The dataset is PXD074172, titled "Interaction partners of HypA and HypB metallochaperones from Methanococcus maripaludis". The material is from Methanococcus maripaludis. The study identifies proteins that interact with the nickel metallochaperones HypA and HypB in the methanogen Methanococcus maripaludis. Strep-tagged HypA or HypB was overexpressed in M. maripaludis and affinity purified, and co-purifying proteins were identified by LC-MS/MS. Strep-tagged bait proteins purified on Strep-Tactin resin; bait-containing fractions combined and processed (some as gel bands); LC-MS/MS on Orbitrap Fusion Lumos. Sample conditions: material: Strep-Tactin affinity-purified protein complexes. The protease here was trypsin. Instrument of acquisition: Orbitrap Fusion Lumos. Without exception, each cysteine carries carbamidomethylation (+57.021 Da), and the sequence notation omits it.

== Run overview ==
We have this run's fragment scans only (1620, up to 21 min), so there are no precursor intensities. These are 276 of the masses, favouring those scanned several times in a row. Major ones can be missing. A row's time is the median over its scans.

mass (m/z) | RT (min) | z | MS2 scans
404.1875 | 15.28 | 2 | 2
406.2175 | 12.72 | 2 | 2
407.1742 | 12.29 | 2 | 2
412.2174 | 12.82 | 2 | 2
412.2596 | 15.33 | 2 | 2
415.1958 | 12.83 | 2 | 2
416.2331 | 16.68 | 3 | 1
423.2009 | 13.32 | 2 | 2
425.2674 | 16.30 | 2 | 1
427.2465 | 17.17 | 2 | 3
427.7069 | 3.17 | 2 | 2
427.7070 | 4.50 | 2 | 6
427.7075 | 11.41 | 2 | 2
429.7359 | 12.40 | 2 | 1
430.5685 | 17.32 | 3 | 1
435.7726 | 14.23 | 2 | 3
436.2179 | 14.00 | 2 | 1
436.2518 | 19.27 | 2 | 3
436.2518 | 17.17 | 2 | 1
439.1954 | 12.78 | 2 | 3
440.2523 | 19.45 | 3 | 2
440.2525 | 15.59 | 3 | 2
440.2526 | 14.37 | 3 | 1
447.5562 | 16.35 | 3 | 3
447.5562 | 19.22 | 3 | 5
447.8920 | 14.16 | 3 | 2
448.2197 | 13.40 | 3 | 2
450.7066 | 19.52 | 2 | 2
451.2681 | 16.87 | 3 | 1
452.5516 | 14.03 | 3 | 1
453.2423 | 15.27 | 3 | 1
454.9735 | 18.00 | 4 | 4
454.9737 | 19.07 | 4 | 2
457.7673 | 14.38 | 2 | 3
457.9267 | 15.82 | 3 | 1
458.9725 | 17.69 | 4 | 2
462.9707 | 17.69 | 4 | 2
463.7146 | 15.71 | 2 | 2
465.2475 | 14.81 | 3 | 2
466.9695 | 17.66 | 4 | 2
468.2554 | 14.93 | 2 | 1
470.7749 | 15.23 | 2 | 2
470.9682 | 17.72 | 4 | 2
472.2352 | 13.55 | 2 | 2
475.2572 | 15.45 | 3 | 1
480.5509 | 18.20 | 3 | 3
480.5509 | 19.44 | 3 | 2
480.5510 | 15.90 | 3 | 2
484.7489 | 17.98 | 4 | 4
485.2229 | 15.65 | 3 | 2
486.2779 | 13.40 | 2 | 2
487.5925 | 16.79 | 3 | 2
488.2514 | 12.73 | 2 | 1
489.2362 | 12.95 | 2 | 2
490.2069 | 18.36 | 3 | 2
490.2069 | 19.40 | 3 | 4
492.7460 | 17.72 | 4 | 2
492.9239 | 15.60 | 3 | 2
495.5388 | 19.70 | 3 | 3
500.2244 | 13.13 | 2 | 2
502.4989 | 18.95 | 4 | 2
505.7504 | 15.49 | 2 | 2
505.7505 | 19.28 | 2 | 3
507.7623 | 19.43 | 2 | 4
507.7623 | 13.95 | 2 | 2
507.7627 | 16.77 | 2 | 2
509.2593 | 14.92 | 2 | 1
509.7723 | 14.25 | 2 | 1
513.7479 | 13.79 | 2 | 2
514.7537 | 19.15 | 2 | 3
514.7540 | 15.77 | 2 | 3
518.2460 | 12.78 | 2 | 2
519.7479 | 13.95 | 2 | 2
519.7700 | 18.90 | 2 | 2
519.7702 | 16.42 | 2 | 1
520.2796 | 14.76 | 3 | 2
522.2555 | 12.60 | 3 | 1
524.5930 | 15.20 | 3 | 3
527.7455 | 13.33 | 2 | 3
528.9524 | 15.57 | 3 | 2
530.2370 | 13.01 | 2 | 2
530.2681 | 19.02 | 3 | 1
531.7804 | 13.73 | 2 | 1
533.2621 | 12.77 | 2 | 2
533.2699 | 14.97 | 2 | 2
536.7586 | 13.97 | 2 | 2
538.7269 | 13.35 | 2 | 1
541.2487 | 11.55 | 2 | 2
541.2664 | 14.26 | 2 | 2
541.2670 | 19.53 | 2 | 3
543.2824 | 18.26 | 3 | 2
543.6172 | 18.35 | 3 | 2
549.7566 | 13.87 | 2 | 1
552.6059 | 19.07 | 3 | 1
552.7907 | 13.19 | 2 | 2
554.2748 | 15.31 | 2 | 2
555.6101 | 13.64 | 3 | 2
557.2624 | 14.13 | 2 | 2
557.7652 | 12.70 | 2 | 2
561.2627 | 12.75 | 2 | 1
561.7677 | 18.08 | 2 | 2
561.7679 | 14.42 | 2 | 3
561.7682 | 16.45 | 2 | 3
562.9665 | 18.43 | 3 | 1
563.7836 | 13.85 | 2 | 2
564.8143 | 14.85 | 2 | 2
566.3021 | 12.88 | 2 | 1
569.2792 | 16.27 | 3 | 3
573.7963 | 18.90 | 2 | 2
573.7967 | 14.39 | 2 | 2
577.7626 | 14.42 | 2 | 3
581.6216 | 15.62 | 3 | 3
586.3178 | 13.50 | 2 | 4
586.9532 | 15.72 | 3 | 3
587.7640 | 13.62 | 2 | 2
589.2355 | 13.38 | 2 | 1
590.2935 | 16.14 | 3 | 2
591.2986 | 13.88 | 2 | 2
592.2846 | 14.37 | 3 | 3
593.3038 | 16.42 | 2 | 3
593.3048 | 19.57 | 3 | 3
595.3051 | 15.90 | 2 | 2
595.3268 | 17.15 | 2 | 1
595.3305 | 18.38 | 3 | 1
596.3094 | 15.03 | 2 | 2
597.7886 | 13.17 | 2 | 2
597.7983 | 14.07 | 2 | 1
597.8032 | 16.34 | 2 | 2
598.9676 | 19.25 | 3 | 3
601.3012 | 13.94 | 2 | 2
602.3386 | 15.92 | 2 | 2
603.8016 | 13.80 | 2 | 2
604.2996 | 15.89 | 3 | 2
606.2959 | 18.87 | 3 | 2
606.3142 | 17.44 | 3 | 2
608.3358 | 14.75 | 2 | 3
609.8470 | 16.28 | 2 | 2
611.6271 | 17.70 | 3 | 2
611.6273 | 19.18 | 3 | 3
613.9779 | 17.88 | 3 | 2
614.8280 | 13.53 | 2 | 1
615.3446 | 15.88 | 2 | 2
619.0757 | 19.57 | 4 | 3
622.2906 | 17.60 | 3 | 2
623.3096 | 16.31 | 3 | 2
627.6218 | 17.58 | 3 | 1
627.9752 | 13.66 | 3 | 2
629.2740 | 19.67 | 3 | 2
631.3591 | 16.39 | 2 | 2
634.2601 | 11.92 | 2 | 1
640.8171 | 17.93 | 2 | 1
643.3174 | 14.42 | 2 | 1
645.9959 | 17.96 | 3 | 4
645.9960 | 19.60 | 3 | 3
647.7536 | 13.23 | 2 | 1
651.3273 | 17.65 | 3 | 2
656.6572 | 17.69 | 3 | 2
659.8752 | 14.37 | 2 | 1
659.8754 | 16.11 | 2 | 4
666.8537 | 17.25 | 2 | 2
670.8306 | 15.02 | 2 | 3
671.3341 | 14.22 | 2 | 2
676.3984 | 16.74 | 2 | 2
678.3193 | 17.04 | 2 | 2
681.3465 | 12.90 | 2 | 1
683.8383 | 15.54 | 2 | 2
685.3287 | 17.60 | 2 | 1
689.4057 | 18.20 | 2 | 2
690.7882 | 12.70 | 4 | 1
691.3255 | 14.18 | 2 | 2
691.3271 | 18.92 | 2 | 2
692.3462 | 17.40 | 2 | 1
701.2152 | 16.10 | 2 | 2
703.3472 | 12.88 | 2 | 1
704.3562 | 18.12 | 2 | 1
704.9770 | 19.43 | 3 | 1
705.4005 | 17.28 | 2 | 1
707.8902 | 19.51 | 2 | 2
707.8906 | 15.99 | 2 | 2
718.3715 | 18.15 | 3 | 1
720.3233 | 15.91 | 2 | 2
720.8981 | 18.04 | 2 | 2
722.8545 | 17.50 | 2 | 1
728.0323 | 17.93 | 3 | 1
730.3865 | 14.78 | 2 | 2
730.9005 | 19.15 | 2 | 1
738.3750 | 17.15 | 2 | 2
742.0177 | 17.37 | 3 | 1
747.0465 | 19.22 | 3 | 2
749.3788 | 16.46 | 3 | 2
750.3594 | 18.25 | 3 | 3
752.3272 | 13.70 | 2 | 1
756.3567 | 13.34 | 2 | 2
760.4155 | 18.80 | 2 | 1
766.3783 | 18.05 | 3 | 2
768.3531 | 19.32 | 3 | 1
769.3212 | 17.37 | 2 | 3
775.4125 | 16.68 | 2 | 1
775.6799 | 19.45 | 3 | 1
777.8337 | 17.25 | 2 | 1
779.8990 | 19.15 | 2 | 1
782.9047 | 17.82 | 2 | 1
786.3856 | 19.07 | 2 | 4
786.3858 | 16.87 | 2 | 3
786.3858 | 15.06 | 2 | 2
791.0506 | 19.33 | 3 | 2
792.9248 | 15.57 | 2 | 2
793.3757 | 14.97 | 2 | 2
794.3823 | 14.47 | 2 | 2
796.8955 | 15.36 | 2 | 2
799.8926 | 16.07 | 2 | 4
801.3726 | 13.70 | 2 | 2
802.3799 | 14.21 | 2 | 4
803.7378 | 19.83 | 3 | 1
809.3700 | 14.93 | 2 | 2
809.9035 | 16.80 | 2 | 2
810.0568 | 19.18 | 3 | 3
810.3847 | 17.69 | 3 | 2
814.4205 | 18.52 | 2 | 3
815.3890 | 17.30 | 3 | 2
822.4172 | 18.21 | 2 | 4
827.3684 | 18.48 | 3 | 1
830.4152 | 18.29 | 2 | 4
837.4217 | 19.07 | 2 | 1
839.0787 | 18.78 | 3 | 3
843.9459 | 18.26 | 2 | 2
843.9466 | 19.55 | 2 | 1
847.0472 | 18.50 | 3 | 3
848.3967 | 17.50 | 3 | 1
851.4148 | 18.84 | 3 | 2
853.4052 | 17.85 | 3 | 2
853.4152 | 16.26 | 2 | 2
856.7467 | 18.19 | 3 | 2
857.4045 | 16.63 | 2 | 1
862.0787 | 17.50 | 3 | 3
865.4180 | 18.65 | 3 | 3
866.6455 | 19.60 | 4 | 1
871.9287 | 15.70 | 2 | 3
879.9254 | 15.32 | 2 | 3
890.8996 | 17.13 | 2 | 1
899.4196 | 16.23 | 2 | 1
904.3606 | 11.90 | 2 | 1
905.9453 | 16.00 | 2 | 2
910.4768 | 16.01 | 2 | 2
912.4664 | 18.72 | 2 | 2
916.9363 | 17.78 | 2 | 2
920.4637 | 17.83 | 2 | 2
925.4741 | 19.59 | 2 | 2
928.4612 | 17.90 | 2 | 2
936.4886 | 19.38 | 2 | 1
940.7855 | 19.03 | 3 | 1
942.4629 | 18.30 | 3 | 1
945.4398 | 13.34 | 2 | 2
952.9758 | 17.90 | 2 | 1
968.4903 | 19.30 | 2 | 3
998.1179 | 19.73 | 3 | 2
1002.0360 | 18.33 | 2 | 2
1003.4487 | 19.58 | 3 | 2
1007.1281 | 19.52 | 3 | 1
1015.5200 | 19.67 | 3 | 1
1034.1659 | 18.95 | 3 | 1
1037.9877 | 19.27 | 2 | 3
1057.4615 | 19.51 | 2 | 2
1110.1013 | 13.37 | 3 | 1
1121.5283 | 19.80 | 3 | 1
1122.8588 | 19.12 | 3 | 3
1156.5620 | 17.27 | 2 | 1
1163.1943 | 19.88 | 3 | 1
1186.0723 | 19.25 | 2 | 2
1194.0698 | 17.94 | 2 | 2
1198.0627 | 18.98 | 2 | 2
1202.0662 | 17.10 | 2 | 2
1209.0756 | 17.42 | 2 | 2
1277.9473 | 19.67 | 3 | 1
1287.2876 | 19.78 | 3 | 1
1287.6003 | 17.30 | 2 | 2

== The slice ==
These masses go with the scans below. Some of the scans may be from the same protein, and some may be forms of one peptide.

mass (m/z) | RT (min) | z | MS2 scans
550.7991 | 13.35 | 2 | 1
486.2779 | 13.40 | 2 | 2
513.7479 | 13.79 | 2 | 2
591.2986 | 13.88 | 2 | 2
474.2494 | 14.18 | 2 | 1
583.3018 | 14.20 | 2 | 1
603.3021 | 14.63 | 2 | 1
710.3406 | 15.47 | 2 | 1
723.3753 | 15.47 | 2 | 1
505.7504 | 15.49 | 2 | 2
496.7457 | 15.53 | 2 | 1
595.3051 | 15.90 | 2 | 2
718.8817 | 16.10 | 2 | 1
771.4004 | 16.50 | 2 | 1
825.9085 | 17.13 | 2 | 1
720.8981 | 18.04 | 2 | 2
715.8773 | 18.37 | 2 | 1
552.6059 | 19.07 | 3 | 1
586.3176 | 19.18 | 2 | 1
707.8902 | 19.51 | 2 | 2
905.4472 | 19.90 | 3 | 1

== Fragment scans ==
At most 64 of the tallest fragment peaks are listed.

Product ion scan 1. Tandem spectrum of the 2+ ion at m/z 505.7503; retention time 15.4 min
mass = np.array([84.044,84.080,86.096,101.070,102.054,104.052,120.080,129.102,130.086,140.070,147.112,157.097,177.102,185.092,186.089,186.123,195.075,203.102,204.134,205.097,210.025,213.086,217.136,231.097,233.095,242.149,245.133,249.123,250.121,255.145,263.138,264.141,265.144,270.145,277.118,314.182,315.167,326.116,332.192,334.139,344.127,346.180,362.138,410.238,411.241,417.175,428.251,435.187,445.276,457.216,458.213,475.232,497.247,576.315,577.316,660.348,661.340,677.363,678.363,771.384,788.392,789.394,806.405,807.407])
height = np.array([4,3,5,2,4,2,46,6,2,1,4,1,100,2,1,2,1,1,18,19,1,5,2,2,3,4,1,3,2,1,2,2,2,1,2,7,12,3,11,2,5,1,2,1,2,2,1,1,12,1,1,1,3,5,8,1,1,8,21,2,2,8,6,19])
Fragment assignments: imm(E-H2O) (84.044); imm(K-NH3) (84.080); imm(L/I) (86.096); imm(Q) (101.070); imm(E) (102.054); imm(M) (104.052); imm(F) (120.080); y(1)-H2O (129.102); y(1)-NH3 (130.086); y(1) (147.112); a(2) (177.102); internal QG (186.089); y(2)-H2O (186.123); internal ET-CO (203.102); y(2) (204.134); b(2) (205.097); internal ET-H2O (213.086); internal ML-CO (217.136); internal ET (231.097); internal TM (233.095); internal LQ (242.149); internal ML (245.133); internal FE-CO (249.123); internal FE (277.118); y(3)-H2O (314.182); y(3)-NH3 (315.167); y(3) (332.192); b(3) (334.139); internal ETM-H2O (344.127); internal TML (346.180); internal ETM (362.138); b(4)-H2O (417.175); y(4)-NH3 (428.251); b(4) (435.187); y(4) (445.276); y(5) (576.315); y(6) (677.363); y(7)-H2O (788.392); y(7) (806.405)
Assignment: GFETMLQGK [0.99]
From: Coenzyme F420 hydrogenase subunit alpha (fruA, Q6LXG9)

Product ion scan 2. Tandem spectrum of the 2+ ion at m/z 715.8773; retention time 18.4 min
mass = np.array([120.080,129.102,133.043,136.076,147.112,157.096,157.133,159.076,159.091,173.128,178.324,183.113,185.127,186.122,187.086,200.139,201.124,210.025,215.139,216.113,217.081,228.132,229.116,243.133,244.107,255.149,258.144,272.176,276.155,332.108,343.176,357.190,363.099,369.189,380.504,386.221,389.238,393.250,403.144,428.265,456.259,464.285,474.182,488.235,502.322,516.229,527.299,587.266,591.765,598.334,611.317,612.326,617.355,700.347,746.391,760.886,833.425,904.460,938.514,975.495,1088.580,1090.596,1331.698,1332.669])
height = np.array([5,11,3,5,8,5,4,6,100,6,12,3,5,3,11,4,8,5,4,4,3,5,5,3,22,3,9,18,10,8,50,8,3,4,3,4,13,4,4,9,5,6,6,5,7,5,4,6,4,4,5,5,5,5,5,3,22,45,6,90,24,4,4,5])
Fragment assignments: a(2) (129.102); y(1) (147.112); b(2) (157.096); internal IA-CO (157.133); internal AS (159.076); imm(W) (159.091); internal IA (185.127); internal DI-CO (201.124); internal LE-CO (215.139); internal GW-CO (216.113); internal SE (217.081); internal DI (229.116); internal LE (243.133); internal GW (244.107); y(2)-H2O (258.144); y(2) (276.155); internal SED (332.108); b(3) (343.176); internal GWI (357.190); y(3) (389.238); internal ASED (403.144); a(4) (428.265); b(4) (456.259); y(4) (502.322); b(5) (527.299); b(6) (598.334); y(5) (617.355); y(6) (746.391); y(7) (833.425); y(8) (904.460); y(9) (975.495); y(10) (1088.580)
Assignment: VGWIAASEDILEK [0.99]
From: 2-aminoadipate transaminase (HNP85_001531, A0A8T4H1G5)

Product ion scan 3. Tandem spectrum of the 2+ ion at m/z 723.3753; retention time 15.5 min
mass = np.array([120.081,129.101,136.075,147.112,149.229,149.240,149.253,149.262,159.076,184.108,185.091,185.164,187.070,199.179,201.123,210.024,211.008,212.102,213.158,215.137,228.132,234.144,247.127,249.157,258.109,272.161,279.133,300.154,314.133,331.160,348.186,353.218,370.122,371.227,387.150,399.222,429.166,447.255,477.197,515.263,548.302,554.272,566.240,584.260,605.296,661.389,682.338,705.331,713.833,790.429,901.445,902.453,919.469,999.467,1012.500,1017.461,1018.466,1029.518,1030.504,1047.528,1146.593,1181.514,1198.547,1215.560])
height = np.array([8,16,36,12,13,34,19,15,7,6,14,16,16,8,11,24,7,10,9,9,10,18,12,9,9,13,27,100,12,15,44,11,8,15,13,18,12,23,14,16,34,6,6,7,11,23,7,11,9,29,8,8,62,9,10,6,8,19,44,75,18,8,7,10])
Fragment assignments: y(1)-H2O (129.101); y(1) (147.112); a(2) (159.076); internal LV-CO (185.164); b(2) (187.070); internal TV (201.123); internal LV (213.158); internal LT (215.137); internal VQ (228.132); y(2) (234.144); internal QE (258.109); a(3) (272.161); b(3) (300.154); y(3)-NH3 (331.160); y(3) (348.186); a(4) (371.227); internal QEE (387.150); b(4) (399.222); y(4) (447.255); y(9)-H2O^2 (515.263); y(5) (548.302); y(6) (661.389); y(7) (790.429); y(8) (919.469); y(9)-H2O (1029.518); y(9)-NH3 (1030.504); y(9) (1047.528); y(10) (1146.593)
Assignment: ADLVQEELTVNSK [0.99]
From: Methanogenesis marker 15 protein (H0S71_08055, A0A7J9NLR8)

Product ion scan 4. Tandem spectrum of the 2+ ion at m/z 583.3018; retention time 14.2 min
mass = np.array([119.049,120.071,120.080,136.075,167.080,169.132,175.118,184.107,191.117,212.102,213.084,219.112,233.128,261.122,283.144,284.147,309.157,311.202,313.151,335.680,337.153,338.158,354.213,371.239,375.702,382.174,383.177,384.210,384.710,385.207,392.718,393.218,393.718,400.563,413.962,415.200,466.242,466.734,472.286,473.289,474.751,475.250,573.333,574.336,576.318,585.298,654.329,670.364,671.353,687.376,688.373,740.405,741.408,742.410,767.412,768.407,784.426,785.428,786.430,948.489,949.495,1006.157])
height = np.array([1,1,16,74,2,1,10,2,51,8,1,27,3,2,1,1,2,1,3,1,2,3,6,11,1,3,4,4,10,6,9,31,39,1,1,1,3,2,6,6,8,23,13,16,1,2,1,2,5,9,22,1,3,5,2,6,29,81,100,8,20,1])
Fragment assignments: imm(F) (120.080); imm(Y) (136.075); y(1) (175.118); a(2) (191.117); b(2) (219.112); internal PNT (313.151); y(6)-NH3^2 (335.680); y(3)-NH3 (354.213); y(3) (371.239); b(3) (382.174); y(7)^2 (392.718); y(4) (472.286); y(5) (573.333); y(6) (687.376); y(7) (784.426)
Assignment: AFYPNTTPVR [0.99]
From: Coenzyme F420 hydrogenase subunit alpha (fruA, Q6LXG9)

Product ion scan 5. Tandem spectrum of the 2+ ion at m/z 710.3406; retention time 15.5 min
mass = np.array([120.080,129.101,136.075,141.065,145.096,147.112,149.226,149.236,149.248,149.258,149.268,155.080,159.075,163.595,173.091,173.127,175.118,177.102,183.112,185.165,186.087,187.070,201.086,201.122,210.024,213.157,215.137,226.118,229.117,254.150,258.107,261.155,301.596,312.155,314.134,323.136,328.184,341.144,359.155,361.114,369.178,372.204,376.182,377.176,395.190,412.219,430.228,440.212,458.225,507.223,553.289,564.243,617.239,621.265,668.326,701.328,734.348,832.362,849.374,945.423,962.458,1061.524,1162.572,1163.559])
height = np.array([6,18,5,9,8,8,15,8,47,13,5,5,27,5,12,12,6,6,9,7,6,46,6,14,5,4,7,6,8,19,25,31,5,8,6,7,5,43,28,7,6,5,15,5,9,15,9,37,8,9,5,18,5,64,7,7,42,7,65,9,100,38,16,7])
Fragment assignments: y(1)-H2O (129.101); internal AT-CO (145.096); y(1) (147.112); internal AT-H2O (155.080); a(2) (159.075); internal AT (173.091); internal TV-CO (173.127); internal TV-H2O (183.112); b(2) (187.070); internal EA (201.086); internal TV (201.122); internal ID (229.117); b(3) (258.107); y(2) (261.155); internal VID (328.184); b(4)-H2O (341.144); b(4) (359.155); internal MDN (361.114); y(3) (376.182); a(5) (430.228); b(5)-H2O (440.212); b(5) (458.225); y(4) (507.223); y(5) (564.243); y(6) (621.265); b(7)-H2O (668.326); y(7) (734.348); y(8) (849.374); y(9)-NH3 (945.423); y(9) (962.458); y(10) (1061.524); y(11) (1162.572)
Assignment: GEATVIDIGGMDNK [0.99]
From: Methanogenesis marker 15 protein (H0S71_08055, A0A7J9NLR8)

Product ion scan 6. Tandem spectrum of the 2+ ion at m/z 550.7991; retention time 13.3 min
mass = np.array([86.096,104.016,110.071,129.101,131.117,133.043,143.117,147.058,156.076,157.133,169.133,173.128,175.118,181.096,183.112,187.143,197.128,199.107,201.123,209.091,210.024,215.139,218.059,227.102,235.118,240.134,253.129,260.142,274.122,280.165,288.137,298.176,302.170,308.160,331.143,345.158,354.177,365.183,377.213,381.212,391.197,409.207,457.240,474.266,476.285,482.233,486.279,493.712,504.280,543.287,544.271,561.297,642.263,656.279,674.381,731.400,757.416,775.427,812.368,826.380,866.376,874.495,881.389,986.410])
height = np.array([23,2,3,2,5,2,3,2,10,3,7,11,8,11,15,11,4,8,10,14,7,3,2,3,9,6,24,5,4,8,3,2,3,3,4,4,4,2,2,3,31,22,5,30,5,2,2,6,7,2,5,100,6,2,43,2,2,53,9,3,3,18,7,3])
Fragment assignments: imm(L/I) (86.096); internal PV-CO (169.133); internal VT-CO (173.128); y(1) (175.118); internal VT-H2O (183.112); internal TI-CO (187.143); internal PV (197.128); a(2) (199.107); internal VT (201.123); b(2)-H2O (209.091); internal TI (215.139); b(2) (227.102); a(3) (298.176); internal TIS (302.170); b(3)-H2O (308.160); y(3) (377.213); b(4)-H2O (409.207); y(4)-NH3 (457.240); y(4) (474.266); y(9)^2 (486.279); y(5)-H2O (543.287); y(5)-NH3 (544.271); y(5) (561.297); y(6) (674.381); y(7)-H2O (757.416); y(7) (775.427); y(8) (874.495)
Assignment: EPVTISPTTR [0.99]
From: Coenzyme F420 hydrogenase subunit alpha (fruA, Q6LXG9)

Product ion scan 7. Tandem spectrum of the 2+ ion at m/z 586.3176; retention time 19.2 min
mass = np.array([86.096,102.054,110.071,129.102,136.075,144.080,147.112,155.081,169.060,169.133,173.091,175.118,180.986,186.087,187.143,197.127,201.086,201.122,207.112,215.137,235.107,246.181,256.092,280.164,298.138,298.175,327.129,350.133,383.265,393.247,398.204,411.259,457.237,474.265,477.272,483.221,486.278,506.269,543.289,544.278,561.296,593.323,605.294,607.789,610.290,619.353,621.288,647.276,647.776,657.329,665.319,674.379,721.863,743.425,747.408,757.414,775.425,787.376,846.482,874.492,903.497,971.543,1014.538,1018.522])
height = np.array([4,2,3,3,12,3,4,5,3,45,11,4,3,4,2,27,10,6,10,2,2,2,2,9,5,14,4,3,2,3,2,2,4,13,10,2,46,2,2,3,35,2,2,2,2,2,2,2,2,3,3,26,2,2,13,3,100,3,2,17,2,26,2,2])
Compared with scan 6, the neutral mass is about 71.04 Da heavier. The peaks in common include that scan's y(1), y(4), y(5), y(6), y(7), y(8) and y(9)^2. Shifted by that mass: that scan's b(2) to 298.138 (b(3) here).
Fragment assignments: imm(L/I) (86.096); imm(E) (102.054); internal PV-CO (169.133); a(2) (173.091); y(1) (175.118); internal TI-CO (187.143); internal PV (197.127); b(2) (201.086); internal VT (201.122); internal TI (215.137); internal PVT-H2O (280.164); b(3) (298.138); internal PVT (298.175); internal PVTI (411.259); y(4)-NH3 (457.237); y(4) (474.265); y(9)-H2O^2 (477.272); y(9)^2 (486.278); y(5)-H2O (543.289); y(5) (561.296); b(6)-H2O (593.323); y(6) (674.379); y(7)-H2O (757.414); y(7) (775.425); y(8) (874.492); y(9) (971.543)
Assignment: AEPVTISPTTR [0.99]
From: Coenzyme F420 hydrogenase subunit alpha (fruA, Q6LXG9)

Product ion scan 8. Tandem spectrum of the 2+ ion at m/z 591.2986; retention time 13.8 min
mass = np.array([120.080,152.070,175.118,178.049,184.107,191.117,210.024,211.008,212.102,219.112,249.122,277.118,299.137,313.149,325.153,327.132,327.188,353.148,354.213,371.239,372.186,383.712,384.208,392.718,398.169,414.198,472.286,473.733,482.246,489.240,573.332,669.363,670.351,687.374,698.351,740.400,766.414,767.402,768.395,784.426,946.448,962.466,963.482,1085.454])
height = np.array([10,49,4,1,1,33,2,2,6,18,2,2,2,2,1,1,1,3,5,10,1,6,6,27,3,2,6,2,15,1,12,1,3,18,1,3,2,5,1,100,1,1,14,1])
Fragment assignments: no assignments
Assignment: no reliable match

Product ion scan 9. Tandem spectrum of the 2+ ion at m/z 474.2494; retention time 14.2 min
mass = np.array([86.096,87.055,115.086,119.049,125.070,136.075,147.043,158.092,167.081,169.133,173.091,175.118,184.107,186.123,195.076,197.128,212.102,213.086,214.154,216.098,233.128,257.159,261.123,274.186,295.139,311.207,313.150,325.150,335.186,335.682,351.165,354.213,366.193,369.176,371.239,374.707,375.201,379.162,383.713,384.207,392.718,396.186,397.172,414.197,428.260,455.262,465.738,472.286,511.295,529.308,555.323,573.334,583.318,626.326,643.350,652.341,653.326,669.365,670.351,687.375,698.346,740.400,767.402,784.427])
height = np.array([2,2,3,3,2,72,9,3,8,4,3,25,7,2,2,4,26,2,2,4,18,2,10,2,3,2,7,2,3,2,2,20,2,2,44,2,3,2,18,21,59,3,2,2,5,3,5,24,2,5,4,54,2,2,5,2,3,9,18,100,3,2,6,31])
Against scan 4, the neutral mass is about 218.10 Da lighter. The peaks in common include scan 4's y(1), y(3), y(4), y(5), y(6), y(7) and y(7)^2.
Fragment assignments: imm(N) (87.055); imm(Y) (136.075); y(1)-NH3 (158.092); internal PV-CO (169.133); y(1) (175.118); internal PN-CO (184.107); internal PV (197.128); internal PN (212.102); internal NT (216.098); a(2) (233.128); y(2)-NH3 (257.159); b(2) (261.123); y(2) (274.186); internal PNT-H2O (295.139); internal PNT (313.150); y(6)-H2O^2 (335.186); y(6)-NH3^2 (335.682); y(3)-NH3 (354.213); y(3) (371.239); y(7)-H2O^2 (383.713); y(7)-NH3^2 (384.207); y(7)^2 (392.718); internal PNTT (414.197); y(4)-NH3 (455.262); parent-NH3^2 (465.738); y(4) (472.286); y(5)-H2O (555.323); y(5) (573.334); y(6)-H2O (669.365); y(6)-NH3 (670.351); y(6) (687.375); y(7)-NH3 (767.402); y(7) (784.427)
Assignment: YPNTTPVR [0.99]
From: Coenzyme F420 hydrogenase subunit alpha (fruA, Q6LXG9)

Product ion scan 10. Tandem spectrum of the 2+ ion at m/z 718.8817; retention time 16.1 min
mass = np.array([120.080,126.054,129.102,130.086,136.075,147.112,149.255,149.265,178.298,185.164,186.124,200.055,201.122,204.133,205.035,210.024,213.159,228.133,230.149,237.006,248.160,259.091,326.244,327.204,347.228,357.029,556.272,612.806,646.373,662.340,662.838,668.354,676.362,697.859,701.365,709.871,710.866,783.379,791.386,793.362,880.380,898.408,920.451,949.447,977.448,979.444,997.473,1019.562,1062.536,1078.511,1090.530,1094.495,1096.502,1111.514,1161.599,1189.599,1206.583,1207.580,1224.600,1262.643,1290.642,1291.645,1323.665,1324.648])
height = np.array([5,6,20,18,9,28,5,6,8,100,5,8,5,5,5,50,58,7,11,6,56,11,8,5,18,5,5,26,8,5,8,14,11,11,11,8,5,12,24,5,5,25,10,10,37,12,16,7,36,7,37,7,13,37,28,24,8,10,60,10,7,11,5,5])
Fragment assignments: y(1)-H2O (129.102); y(1)-NH3 (130.086); y(1) (147.112); a(2) (185.164); internal VT (201.122); b(2) (213.159); internal LN (228.133); y(2)-H2O (230.149); y(2) (248.160); b(3) (326.244); y(3) (347.228); y(10)^2 (556.272); y(11)^2 (612.806); y(6) (646.373); y(12)^2 (662.340); y(12)^2 iso1 (662.838); b(6) (676.362); parent-H2O^2 (709.871); b(7) (791.386); y(8) (898.408); b(9) (977.448); y(9) (997.473); a(10) (1062.536); b(10) (1090.530); y(10)-NH3 (1094.495); y(10) (1111.514); a(11) (1161.599); b(11) (1189.599); y(11)-H2O (1206.583); y(11)-NH3 (1207.580); y(11) (1224.600); b(12) (1290.642); b(12) iso1 (1291.645); y(12) (1323.665)
Assignment: LVLNVDDEGIVTK plus a sodium ion in place of a proton (+21.982 Da), site not determined [0.90]
From: Coenzyme F420 hydrogenase subunit alpha (fruA, Q6LXG9)

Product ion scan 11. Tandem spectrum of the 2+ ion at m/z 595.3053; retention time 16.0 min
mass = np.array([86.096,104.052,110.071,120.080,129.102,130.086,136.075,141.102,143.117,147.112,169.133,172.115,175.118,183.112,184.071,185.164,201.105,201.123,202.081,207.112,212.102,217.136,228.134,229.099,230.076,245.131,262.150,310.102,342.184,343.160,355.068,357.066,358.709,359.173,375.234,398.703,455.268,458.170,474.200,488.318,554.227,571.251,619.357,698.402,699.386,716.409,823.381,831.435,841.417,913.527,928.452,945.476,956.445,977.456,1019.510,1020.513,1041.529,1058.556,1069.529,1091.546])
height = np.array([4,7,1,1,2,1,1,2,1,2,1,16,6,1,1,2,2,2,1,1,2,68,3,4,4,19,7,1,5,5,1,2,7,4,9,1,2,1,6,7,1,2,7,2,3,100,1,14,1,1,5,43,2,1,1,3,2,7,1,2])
Fragment assignments: imm(L/I) (86.096); imm(M) (104.052); y(1) (175.118); internal IS-H2O (183.112); internal PM-CO (201.105); internal IS (201.123); internal ND-CO (202.081); a(2) (217.136); internal LN (228.134); internal PM (229.099); internal ND (230.076); b(2) (245.131); y(2) (262.150); internal PMI (342.184); internal LND (343.160); y(6)^2 (358.709); b(3) (359.173); y(3) (375.234); internal PMII (455.268); internal NDPM (458.170); b(4) (474.200); y(4) (488.318); b(5)-NH3 (554.227); b(5) (571.251); y(5) (619.357); y(6)-H2O (698.402); y(6)-NH3 (699.386); y(6) (716.409); y(7) (831.435); b(8) (928.452); y(8) (945.476); y(9)-NH3 (1041.529); y(9) (1058.556)
Assignment: MLNDPMIISR [0.99]
From: Energy-converting hydrogenase B subunit N (HNP85_000861, A0A7J9NXG3)

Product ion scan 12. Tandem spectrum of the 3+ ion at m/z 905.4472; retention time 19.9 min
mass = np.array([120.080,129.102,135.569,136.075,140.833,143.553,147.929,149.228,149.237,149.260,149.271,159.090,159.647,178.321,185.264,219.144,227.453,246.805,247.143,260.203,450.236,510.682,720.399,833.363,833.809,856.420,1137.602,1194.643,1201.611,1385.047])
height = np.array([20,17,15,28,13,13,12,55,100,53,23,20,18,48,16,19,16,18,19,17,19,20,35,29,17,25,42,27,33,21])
Fragment assignments: imm(F) (120.080); y(1)-H2O (129.102); imm(Y) (136.075); b(2) (247.143); y(7) (720.399); b(7) (833.363); y(11) (1194.643)
Assignment: VFLDENDVVLCESPTYLGAINAFK [0.60]
From: 2-aminoadipate transaminase (HNP85_001531, A0A8T4H1G5), if the peptide is right

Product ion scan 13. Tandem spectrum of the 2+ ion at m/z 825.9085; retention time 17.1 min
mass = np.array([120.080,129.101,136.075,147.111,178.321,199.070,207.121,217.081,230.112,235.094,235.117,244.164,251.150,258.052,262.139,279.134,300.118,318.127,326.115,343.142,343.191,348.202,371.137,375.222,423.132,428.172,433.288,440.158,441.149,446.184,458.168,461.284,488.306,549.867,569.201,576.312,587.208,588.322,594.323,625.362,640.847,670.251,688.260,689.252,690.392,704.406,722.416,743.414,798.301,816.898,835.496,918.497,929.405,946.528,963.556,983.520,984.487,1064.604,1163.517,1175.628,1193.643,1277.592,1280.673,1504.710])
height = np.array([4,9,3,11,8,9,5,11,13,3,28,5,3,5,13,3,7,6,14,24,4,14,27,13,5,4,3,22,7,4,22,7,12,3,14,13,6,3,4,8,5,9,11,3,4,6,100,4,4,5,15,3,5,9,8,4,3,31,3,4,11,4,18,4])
Fragment assignments: y(1)-H2O (129.101); y(1) (147.111); internal SE-H2O (199.070); internal PH-CO (207.121); internal SE (217.081); internal TQ (230.112); internal PH (235.117); internal HI (251.150); b(2) (258.052); y(2) (262.139); internal SET-H2O (300.118); internal SET (318.127); a(3) (343.142); internal IPH (348.202); b(3) (371.137); y(3) (375.222); b(4)-H2O (440.158); b(4)-NH3 (441.149); internal SETQ (446.184); b(4) (458.168); internal IPHI (461.284); y(4) (488.306); b(5)-H2O (569.201); internal PHILD (576.312); b(5) (587.208); y(10)-H2O^2 (588.322); y(5) (625.362); y(11)^2 (640.847); b(6)-H2O (670.251); b(6) (688.260); y(6)-H2O (704.406); y(6) (722.416); b(7)-H2O (798.301); parent-H2O^2 (816.898); y(7) (835.496); b(8) (929.405); y(8)-NH3 (946.528); y(8) (963.556); y(9) (1064.604); b(10) (1163.517); y(10)-H2O (1175.628); y(10) (1193.643); y(11) (1280.673); b(13) (1504.710)
Assignment: CN(-17.03)ISETQIPHILDK [0.75]
From: Energy-converting hydrogenase B subunit N (HNP85_000861, A0A7J9NXG3), if the peptide is right

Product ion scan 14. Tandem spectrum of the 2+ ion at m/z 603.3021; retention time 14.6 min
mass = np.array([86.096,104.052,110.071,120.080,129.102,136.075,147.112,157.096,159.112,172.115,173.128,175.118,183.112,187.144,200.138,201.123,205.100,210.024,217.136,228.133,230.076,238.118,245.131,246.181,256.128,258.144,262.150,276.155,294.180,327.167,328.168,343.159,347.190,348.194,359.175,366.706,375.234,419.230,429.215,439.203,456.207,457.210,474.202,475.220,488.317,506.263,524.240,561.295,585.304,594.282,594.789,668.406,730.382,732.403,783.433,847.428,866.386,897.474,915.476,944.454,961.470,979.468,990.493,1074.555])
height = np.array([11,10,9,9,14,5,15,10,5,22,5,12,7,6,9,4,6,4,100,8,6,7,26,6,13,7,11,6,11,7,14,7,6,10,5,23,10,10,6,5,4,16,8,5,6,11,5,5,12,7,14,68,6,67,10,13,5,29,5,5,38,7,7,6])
Relative to scan 11, the neutral mass is about 15.99 Da heavier. Shared peaks include that scan's b(2), b(3), b(4), y(1), y(2), y(3) and y(4). Moved by the same mass, divided by the ion's charge: that scan's b(8) to 944.454, y(6) to 732.403, y(6)^2 to 366.706, y(7) to 847.428, y(8) to 961.470.
Fragment assignments: imm(L/I) (86.096); imm(M) (104.052); internal IS-CO (173.128); y(1) (175.118); internal IS-H2O (183.112); internal LN-CO (200.138); internal IS (201.123); a(2) (217.136); internal LN (228.133); internal ND (230.076); b(2) (245.131); y(2) (262.150); internal LND (343.159); b(3) (359.175); y(6)^2 (366.706); y(3) (375.234); b(4) (474.202); y(4) (488.317); parent-NH3^2 (594.789); y(6)-CH4SO (668.406); y(6) (732.403); y(7)-CH4SO (783.433); y(7) (847.428); y(8)-CH4SO (897.474); b(8) (944.454); y(8) (961.470); y(9) (1074.555)
Assignment: MLNDPM(+15.99)IISR [0.99]
From: Energy-converting hydrogenase B subunit N (HNP85_000861, A0A7J9NXG3)

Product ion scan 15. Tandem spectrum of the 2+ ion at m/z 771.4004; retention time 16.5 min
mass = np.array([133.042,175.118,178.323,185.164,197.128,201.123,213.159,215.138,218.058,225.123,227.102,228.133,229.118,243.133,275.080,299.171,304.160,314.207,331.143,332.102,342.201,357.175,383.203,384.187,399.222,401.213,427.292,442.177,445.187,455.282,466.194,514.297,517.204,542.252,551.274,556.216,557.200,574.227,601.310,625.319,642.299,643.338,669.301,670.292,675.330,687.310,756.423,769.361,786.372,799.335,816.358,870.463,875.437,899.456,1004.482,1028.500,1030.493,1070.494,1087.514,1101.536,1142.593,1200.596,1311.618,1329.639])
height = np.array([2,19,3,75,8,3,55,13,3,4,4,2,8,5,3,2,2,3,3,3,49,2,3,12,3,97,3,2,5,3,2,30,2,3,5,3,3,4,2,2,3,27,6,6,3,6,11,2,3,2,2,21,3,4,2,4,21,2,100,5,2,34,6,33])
Fragment assignments: imm(C(cam)) (133.042); y(1) (175.118); a(2) (185.164); internal VE-CO (201.123); b(2) (213.159); internal EI-CO (215.138); internal GC (218.058); internal EI-H2O (225.123); internal PE (227.102); internal NI (228.133); internal VE (229.118); internal EI (243.133); internal CN (275.080); y(2) (304.160); a(3) (314.207); internal IGC (331.143); internal GCN (332.102); b(3) (342.201); internal NIE (357.175); y(3)-H2O (383.203); y(3)-NH3 (384.187); internal VEIG (399.222); y(3) (401.213); a(4) (427.292); internal IGCN (445.187); b(4) (455.282); y(4) (514.297); internal CNIE (517.204); y(5)-H2O (625.319); y(5) (643.338); y(6) (756.423); b(7) (786.372); y(7) (870.463); b(8) (899.456); b(9) (1028.500); y(8) (1030.493); y(9)-NH3 (1070.494); y(9) (1087.514); y(10) (1200.596); y(11)-H2O (1311.618); y(11) (1329.639)
Assignment: LVEIGCNIEIPER [0.99]
From: Energy-converting hydrogenase B subunit N (HNP85_000861, A0A7J9NXG3)

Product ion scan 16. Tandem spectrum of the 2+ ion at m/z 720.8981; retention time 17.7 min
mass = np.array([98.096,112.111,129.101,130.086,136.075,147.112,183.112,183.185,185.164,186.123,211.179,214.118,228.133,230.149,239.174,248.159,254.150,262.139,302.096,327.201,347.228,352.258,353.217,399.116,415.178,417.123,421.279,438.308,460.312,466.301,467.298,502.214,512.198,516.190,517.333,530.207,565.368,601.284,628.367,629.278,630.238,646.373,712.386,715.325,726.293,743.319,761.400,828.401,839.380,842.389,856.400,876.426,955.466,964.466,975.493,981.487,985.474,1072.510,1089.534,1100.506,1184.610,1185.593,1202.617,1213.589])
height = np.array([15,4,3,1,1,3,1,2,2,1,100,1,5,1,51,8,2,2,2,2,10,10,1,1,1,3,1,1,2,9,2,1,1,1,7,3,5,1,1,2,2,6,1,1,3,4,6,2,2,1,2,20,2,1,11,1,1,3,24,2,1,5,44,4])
Compared with scan 10, this peptide measures about 4.03 Da heavier. Shared peaks include that scan's y(1), y(2), y(3) and y(6). Shifted by that mass: scan 10's b(9) to 981.487.
Fragment assignments: a(1) (112.111); y(1)-H2O (129.101); y(1)-NH3 (130.086); y(1) (147.112); internal NV-CO (186.123); a(2) (211.179); internal NV (214.118); internal LN (228.133); y(2)-H2O (230.149); b(2) (239.174); y(2) (248.159); internal DEG (302.096); internal VLN (327.201); y(3) (347.228); b(3) (352.258); internal DEGI (415.178); internal DDEG (417.123); a(4) (438.308); y(4) (460.312); b(4) (466.301); y(5) (517.333); b(5) (565.368); y(6)-H2O (628.367); y(6) (646.373); parent-NH3^2 (712.386); y(7) (761.400); y(8) (876.426); b(9)-NH3 (964.466); y(9) (975.493); b(9) (981.487); y(10)-NH3 (1072.510); y(10) (1089.534); y(11)-H2O (1184.610); y(11)-NH3 (1185.593); y(11) (1202.617)
Assignment: (+26.02)-LVLNVDDEGIVTK [0.70]
From: Coenzyme F420 hydrogenase subunit alpha (fruA, Q6LXG9), if the peptide is right

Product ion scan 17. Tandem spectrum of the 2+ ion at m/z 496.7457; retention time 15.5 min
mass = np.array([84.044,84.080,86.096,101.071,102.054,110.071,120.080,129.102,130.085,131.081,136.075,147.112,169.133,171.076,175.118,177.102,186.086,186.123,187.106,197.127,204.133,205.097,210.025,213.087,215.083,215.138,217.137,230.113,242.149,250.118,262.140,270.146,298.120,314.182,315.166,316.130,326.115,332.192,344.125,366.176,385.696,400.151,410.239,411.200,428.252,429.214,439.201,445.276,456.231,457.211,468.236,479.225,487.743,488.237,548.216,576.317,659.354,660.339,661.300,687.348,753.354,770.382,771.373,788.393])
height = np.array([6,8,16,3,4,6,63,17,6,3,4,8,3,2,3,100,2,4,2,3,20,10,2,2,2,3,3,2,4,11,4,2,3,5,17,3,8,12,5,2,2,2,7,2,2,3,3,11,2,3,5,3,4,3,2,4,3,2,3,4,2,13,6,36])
Compared with scan 1, the neutral mass is about 18.01 Da lighter. Recurring here: that scan's b(2), y(1), y(2), y(3), y(4) and y(5). Moved by the same mass: scan 1's b(3) to 316.130, y(7) to 788.393.
Fragment assignments: imm(Q-NH3) (84.044); imm(K-NH3) (84.080); imm(L/I) (86.096); imm(Q) (101.071); imm(F) (120.080); y(1)-H2O (129.102); y(1)-NH3 (130.085); y(1) (147.112); a(2) (177.102); internal QG (186.086); y(2)-H2O (186.123); y(2)-NH3 (187.106); y(2) (204.133); b(2) (205.097); internal E(-18.01)T (213.087); internal LQ (242.149); b(3)-H2O (298.120); y(3)-H2O (314.182); y(3)-NH3 (315.166); b(3) (316.130); internal E(-18.01)TM-H2O (326.115); y(3) (332.192); internal E(-18.01)TM (344.125); y(7)-H2O^2 (385.696); y(4)-NH3 (428.252); y(4) (445.276); internal E(-18.01)TML (457.211); y(8)^2 (468.236); parent-H2O^2 (487.743); parent-NH3^2 (488.237); b(5) (548.216); y(5) (576.317); y(6)-H2O (659.354); y(6)-NH3 (660.339); b(6) (661.300); y(7)-H2O (770.382); y(7)-NH3 (771.373); y(7) (788.393)
Assignment: GFE(-18.01)TMLQGK [0.80]; or GFET(-18.01)MLQGK [0.10]
The doubt is over which residue is modified.
From: Coenzyme F420 hydrogenase subunit alpha (fruA, Q6LXG9)

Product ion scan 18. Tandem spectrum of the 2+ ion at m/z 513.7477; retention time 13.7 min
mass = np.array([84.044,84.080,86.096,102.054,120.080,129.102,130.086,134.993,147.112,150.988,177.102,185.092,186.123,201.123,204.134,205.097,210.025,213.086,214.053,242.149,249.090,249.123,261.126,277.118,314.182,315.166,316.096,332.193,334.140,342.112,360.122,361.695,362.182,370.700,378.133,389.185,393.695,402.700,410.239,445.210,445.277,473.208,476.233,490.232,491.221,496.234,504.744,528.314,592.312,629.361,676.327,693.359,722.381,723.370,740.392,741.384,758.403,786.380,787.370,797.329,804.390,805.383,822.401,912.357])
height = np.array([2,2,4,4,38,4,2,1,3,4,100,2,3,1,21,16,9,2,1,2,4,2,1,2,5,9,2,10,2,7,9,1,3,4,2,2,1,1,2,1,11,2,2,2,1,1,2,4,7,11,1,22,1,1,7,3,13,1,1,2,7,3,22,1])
Relative to scan 1, the neutral mass is about 15.99 Da heavier. Shared peaks include that scan's b(2), b(3), y(1), y(2), y(3) and y(4). Moved by the same mass: scan 1's y(5) to 592.312, y(6) to 693.359, y(7) to 822.401.
Fragment assignments: imm(E-H2O) (84.044); imm(K-NH3) (84.080); imm(L/I) (86.096); imm(E) (102.054); imm(F) (120.080); y(1)-H2O (129.102); y(1)-NH3 (130.086); y(1) (147.112); a(2) (177.102); y(2)-H2O (186.123); y(2) (204.134); b(2) (205.097); internal LQ (242.149); internal TM(+15.99) (249.090); internal FE-CO (249.123); internal M(+15.99)L (261.126); internal FE (277.118); y(3)-H2O (314.182); y(3)-NH3 (315.166); y(3) (332.193); b(3) (334.140); internal ETM(+15.99)-H2O (360.122); internal ETM(+15.99) (378.133); internal M(+15.99)LQ (389.185); y(7)-H2O^2 (402.700); y(4) (445.277); y(8)-H2O^2 (476.233); internal TM(+15.99)LQ (490.232); parent-H2O^2 (504.744); y(5)-CH4SO (528.314); y(5) (592.312); y(6)-CH4SO (629.361); y(6)-NH3 (676.327); y(6) (693.359); y(7)-CH4SO (758.403); y(7)-H2O (804.390); y(7) (822.401)
Assignment: GFETM(+15.99)LQGK [0.99]
From: Coenzyme F420 hydrogenase subunit alpha (fruA, Q6LXG9)

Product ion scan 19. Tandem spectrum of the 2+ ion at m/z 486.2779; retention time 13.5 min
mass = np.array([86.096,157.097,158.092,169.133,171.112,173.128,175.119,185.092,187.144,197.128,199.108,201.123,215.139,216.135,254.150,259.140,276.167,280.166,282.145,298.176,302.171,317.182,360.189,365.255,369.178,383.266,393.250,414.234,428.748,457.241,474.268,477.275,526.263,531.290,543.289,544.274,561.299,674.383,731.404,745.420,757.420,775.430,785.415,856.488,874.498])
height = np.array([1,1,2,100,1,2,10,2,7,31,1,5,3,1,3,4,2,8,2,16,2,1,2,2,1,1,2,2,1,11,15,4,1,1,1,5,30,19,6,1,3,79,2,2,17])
Compared with scan 6, this peptide measures about 129.04 Da lighter. Shared peaks include that scan's y(1), y(4), y(5), y(6), y(7) and y(8).
Fragment assignments: imm(L/I) (86.096); internal SP-CO (157.097); y(1)-NH3 (158.092); a(2) (169.133); internal PT-CO (171.112); internal VT-CO (173.128); y(1) (175.119); internal SP (185.092); internal TI-CO (187.144); b(2) (197.128); internal PT (199.108); internal VT (201.123); internal TI (215.139); y(2)-NH3 (259.140); y(2) (276.167); b(3)-H2O (280.166); b(3) (298.176); internal TIS (302.171); y(3)-NH3 (360.189); b(4)-H2O (393.250); y(8)-H2O^2 (428.748); y(4)-NH3 (457.241); y(4) (474.268); parent-H2O^2 (477.275); y(5)-H2O (543.289); y(5)-NH3 (544.274); y(5) (561.299); y(6) (674.383); y(7)-H2O (757.420); y(7) (775.430); y(8)-H2O (856.488); y(8) (874.498)
Assignment: PVTISPTTR [0.99]
From: Coenzyme F420 hydrogenase subunit alpha (fruA, Q6LXG9)

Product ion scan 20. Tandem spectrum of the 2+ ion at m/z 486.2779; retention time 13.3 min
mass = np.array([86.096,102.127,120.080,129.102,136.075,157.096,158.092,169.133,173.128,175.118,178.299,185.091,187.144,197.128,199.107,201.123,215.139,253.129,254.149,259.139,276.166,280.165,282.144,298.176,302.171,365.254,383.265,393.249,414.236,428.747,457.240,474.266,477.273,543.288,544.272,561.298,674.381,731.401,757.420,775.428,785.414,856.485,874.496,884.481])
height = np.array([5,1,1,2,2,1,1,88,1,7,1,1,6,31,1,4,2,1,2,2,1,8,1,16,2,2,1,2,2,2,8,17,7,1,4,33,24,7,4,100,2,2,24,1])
The same precursor as scan 19 and at about the same time. Shared peaks include scan 19's b(3), y(1), y(2), y(4), y(5), y(6), y(7) and y(8).
Fragment assignments: imm(L/I) (86.096); internal SP-CO (157.096); y(1)-NH3 (158.092); a(2) (169.133); internal VT-CO (173.128); y(1) (175.118); internal SP (185.091); internal TI-CO (187.144); b(2) (197.128); internal PT (199.107); internal VT (201.123); internal TI (215.139); y(2)-NH3 (259.139); y(2) (276.166); b(3)-H2O (280.165); b(3) (298.176); internal TIS (302.171); b(4)-H2O (393.249); y(8)-H2O^2 (428.747); y(4)-NH3 (457.240); y(4) (474.266); parent-H2O^2 (477.273); y(5)-H2O (543.288); y(5)-NH3 (544.272); y(5) (561.298); y(6) (674.381); y(7)-H2O (757.420); y(7) (775.428); y(8)-H2O (856.485); y(8) (874.496)
Assignment: PVTISPTTR [0.99]
From: Coenzyme F420 hydrogenase subunit alpha (fruA, Q6LXG9)

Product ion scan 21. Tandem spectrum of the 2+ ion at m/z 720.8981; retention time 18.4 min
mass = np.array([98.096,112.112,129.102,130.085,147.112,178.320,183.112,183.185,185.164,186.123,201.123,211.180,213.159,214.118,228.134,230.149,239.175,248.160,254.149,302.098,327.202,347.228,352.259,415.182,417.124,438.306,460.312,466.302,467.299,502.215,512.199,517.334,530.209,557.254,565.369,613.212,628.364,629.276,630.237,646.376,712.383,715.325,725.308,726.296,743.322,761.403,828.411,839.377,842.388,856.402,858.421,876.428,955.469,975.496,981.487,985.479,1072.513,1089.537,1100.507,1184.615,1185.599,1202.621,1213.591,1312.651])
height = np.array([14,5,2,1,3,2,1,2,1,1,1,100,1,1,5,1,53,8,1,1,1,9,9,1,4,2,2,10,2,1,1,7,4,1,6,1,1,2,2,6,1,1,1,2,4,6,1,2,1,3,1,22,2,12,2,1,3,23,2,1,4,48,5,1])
Relative to scan 10, this peptide measures about 4.03 Da heavier. Recurring here: that scan's y(1), y(2), y(3) and y(6). Moved by the same mass: that scan's b(9) to 981.487.
Fragment assignments: a(1) (112.112); y(1)-H2O (129.102); y(1)-NH3 (130.085); y(1) (147.112); internal VT-H2O (183.112); internal VL-CO (185.164); internal NV-CO (186.123); internal VT (201.123); a(2) (211.180); internal VL (213.159); internal NV (214.118); internal LN (228.134); y(2)-H2O (230.149); b(2) (239.175); y(2) (248.160); internal DEG (302.098); internal VLN (327.202); y(3) (347.228); b(3) (352.259); internal DEGI (415.182); internal DDEG (417.124); a(4) (438.306); y(4) (460.312); b(4) (466.302); y(5) (517.334); b(5) (565.369); y(6)-H2O (628.364); y(6) (646.376); parent-NH3^2 (712.383); y(7) (761.403); y(8)-H2O (858.421); y(8) (876.428); y(9) (975.496); b(9) (981.487); y(10)-NH3 (1072.513); y(10) (1089.537); y(11)-H2O (1184.615); y(11)-NH3 (1185.599); y(11) (1202.621)
Assignment: (+26.02)-LVLNVDDEGIVTK [0.70]
From: Coenzyme F420 hydrogenase subunit alpha (fruA, Q6LXG9), if the peptide is right

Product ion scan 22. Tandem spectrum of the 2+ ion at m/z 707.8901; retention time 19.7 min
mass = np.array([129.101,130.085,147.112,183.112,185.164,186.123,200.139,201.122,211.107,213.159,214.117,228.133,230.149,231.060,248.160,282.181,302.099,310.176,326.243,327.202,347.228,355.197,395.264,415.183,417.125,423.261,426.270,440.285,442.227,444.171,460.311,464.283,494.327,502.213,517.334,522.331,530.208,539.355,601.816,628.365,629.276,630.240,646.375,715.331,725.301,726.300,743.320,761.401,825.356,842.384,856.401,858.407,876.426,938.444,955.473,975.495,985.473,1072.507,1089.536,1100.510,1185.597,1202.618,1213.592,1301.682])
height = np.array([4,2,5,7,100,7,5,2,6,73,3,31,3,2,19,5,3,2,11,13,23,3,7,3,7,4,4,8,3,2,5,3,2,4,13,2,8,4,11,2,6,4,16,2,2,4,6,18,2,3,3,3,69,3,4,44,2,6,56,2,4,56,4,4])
Compared with scan 10, this peptide measures about 21.98 Da lighter. The peaks in common include scan 10's b(2), b(3), y(1), y(2), y(3) and y(6). Moved by the same mass: that scan's b(9) to 955.473, y(8) to 876.426, y(9) to 975.495, y(10) to 1089.536, y(11) to 1202.618.
Fragment assignments: y(1)-H2O (129.101); y(1)-NH3 (130.085); y(1) (147.112); internal VT-H2O (183.112); a(2) (185.164); internal NV-CO (186.123); internal LN-CO (200.139); internal VT (201.122); b(2) (213.159); internal NV (214.117); internal LN (228.133); y(2)-H2O (230.149); internal DD (231.060); y(2) (248.160); internal DEG (302.099); b(3) (326.243); internal VLN (327.202); y(3) (347.228); internal DEGI (415.183); internal DDEG (417.125); b(4)-NH3 (423.261); internal VLNV (426.270); b(4) (440.285); internal LNVD (442.227); internal NVDD (444.171); y(4) (460.311); y(5) (517.334); b(5)-NH3 (522.331); b(5) (539.355); y(11)^2 (601.816); y(6)-H2O (628.365); y(6) (646.375); y(7) (761.401); y(8) (876.426); b(9)-NH3 (938.444); b(9) (955.473); y(9) (975.495); y(10)-NH3 (1072.507); y(10) (1089.536); y(11)-NH3 (1185.597); y(11) (1202.618); y(12) (1301.682)
Assignment: LVLNVDDEGIVTK [0.99]
From: Coenzyme F420 hydrogenase subunit alpha (fruA, Q6LXG9)

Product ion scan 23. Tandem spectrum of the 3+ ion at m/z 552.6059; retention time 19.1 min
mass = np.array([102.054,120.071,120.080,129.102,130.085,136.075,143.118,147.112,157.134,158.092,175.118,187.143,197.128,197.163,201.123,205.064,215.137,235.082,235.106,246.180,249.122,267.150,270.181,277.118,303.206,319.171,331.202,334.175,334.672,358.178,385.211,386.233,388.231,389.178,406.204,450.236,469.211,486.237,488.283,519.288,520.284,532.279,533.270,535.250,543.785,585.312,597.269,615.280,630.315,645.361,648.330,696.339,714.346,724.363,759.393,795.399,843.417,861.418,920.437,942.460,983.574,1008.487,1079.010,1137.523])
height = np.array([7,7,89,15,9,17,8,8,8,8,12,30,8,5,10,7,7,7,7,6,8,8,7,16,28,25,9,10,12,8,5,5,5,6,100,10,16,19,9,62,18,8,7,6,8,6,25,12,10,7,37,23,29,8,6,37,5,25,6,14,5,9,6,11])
Fragment assignments: a(1) (102.054); imm(F) (120.080); y(1)-NH3 (158.092); y(1) (175.118); internal IS (201.123); internal FE-CO (249.122); internal FE (277.118); y(3) (319.171); internal PIM(+15.99) (358.178); y(4)-NH3 (389.178); y(4) (406.204); b(4)-H2O (469.211); internal PIM(+15.99)Q (486.237); y(5) (519.288); b(5)-H2O (597.269); b(5) (615.280); y(6)-H2O (630.315); y(6) (648.330); b(6)-H2O (696.339); b(6) (714.346); y(7) (795.399); b(7)-H2O (843.417); b(7) (861.418); y(8) (942.460); b(8) (1008.487); b(9) (1137.523)
Assignment: EPIM(+15.99)QVFFEISGSR [0.99]
From: Energy-converting hydrogenase B subunit N (HNP85_000861, A0A7J9NXG3)

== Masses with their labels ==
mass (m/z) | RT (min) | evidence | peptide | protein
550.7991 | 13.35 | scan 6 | EPVTISPTTR | fruA
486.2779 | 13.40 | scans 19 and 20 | PVTISPTTR | fruA
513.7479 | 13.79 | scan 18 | GFETM(+15.99)LQGK | fruA
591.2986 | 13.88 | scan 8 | unassigned | -
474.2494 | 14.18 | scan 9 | YPNTTPVR | fruA
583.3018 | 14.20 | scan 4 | AFYPNTTPVR | fruA
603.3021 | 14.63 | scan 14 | MLNDPM(+15.99)IISR | Energy-converting hydrogenase B subunit N (A0A7J9NXG3)
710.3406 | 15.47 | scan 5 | GEATVIDIGGMDNK | Methanogenesis marker 15 protein (A0A7J9NLR8)
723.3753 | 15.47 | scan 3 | ADLVQEELTVNSK | Methanogenesis marker 15 protein (A0A7J9NLR8)
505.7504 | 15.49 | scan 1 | GFETMLQGK | fruA
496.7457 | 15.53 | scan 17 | GFE(-18.01)TMLQGK (site uncertain) | fruA
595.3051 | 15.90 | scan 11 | MLNDPMIISR | Energy-converting hydrogenase B subunit N (A0A7J9NXG3)
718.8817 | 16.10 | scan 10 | LVLNVDDEGIVTK with a sodium ion in place of a proton (+21.982 Da) (unlocalised) | fruA
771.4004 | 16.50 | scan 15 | LVEIGCNIEIPER | Energy-converting hydrogenase B subunit N (A0A7J9NXG3)
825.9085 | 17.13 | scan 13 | CN(-17.03)ISETQIPHILDK (uncertain) | Energy-converting hydrogenase B subunit N (A0A7J9NXG3), if the peptide is right
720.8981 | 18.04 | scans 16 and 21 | (+26.02)-LVLNVDDEGIVTK (uncertain) | fruA, if the peptide is right
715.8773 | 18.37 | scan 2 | VGWIAASEDILEK | 2-aminoadipate transaminase (A0A8T4H1G5)
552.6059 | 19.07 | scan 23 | EPIM(+15.99)QVFFEISGSR | Energy-converting hydrogenase B subunit N (A0A7J9NXG3)
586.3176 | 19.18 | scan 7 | AEPVTISPTTR | fruA
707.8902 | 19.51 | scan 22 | LVLNVDDEGIVTK | fruA
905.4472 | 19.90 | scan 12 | VFLDENDVVLCESPTYLGAINAFK (uncertain) | 2-aminoadipate transaminase (A0A8T4H1G5), if the peptide is right

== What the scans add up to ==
- Scans 1, 4, 6, 7, 9, 10, 17, 18, 19, 20 and 22: 7 peptides of Coenzyme F420 hydrogenase subunit alpha (fruA, Q6LXG9). These scans cover residues 2-12 and 19-50 of its 414 residues. Scans 16 and 21 may belong here too.
- Scans 3 and 5: 2 peptides of Methanogenesis marker 15 protein (H0S71_08055, A0A7J9NLR8). These scans cover residues 220-232 and 243-256 of its 411 residues.
- Scans 11, 14, 15 and 23: 3 peptides of Energy-converting hydrogenase B subunit N (HNP85_000861, A0A7J9NXG3). These scans cover residues 78-90, 132-145 and 188-197 of its 375 residues. Scan 13 may belong here too.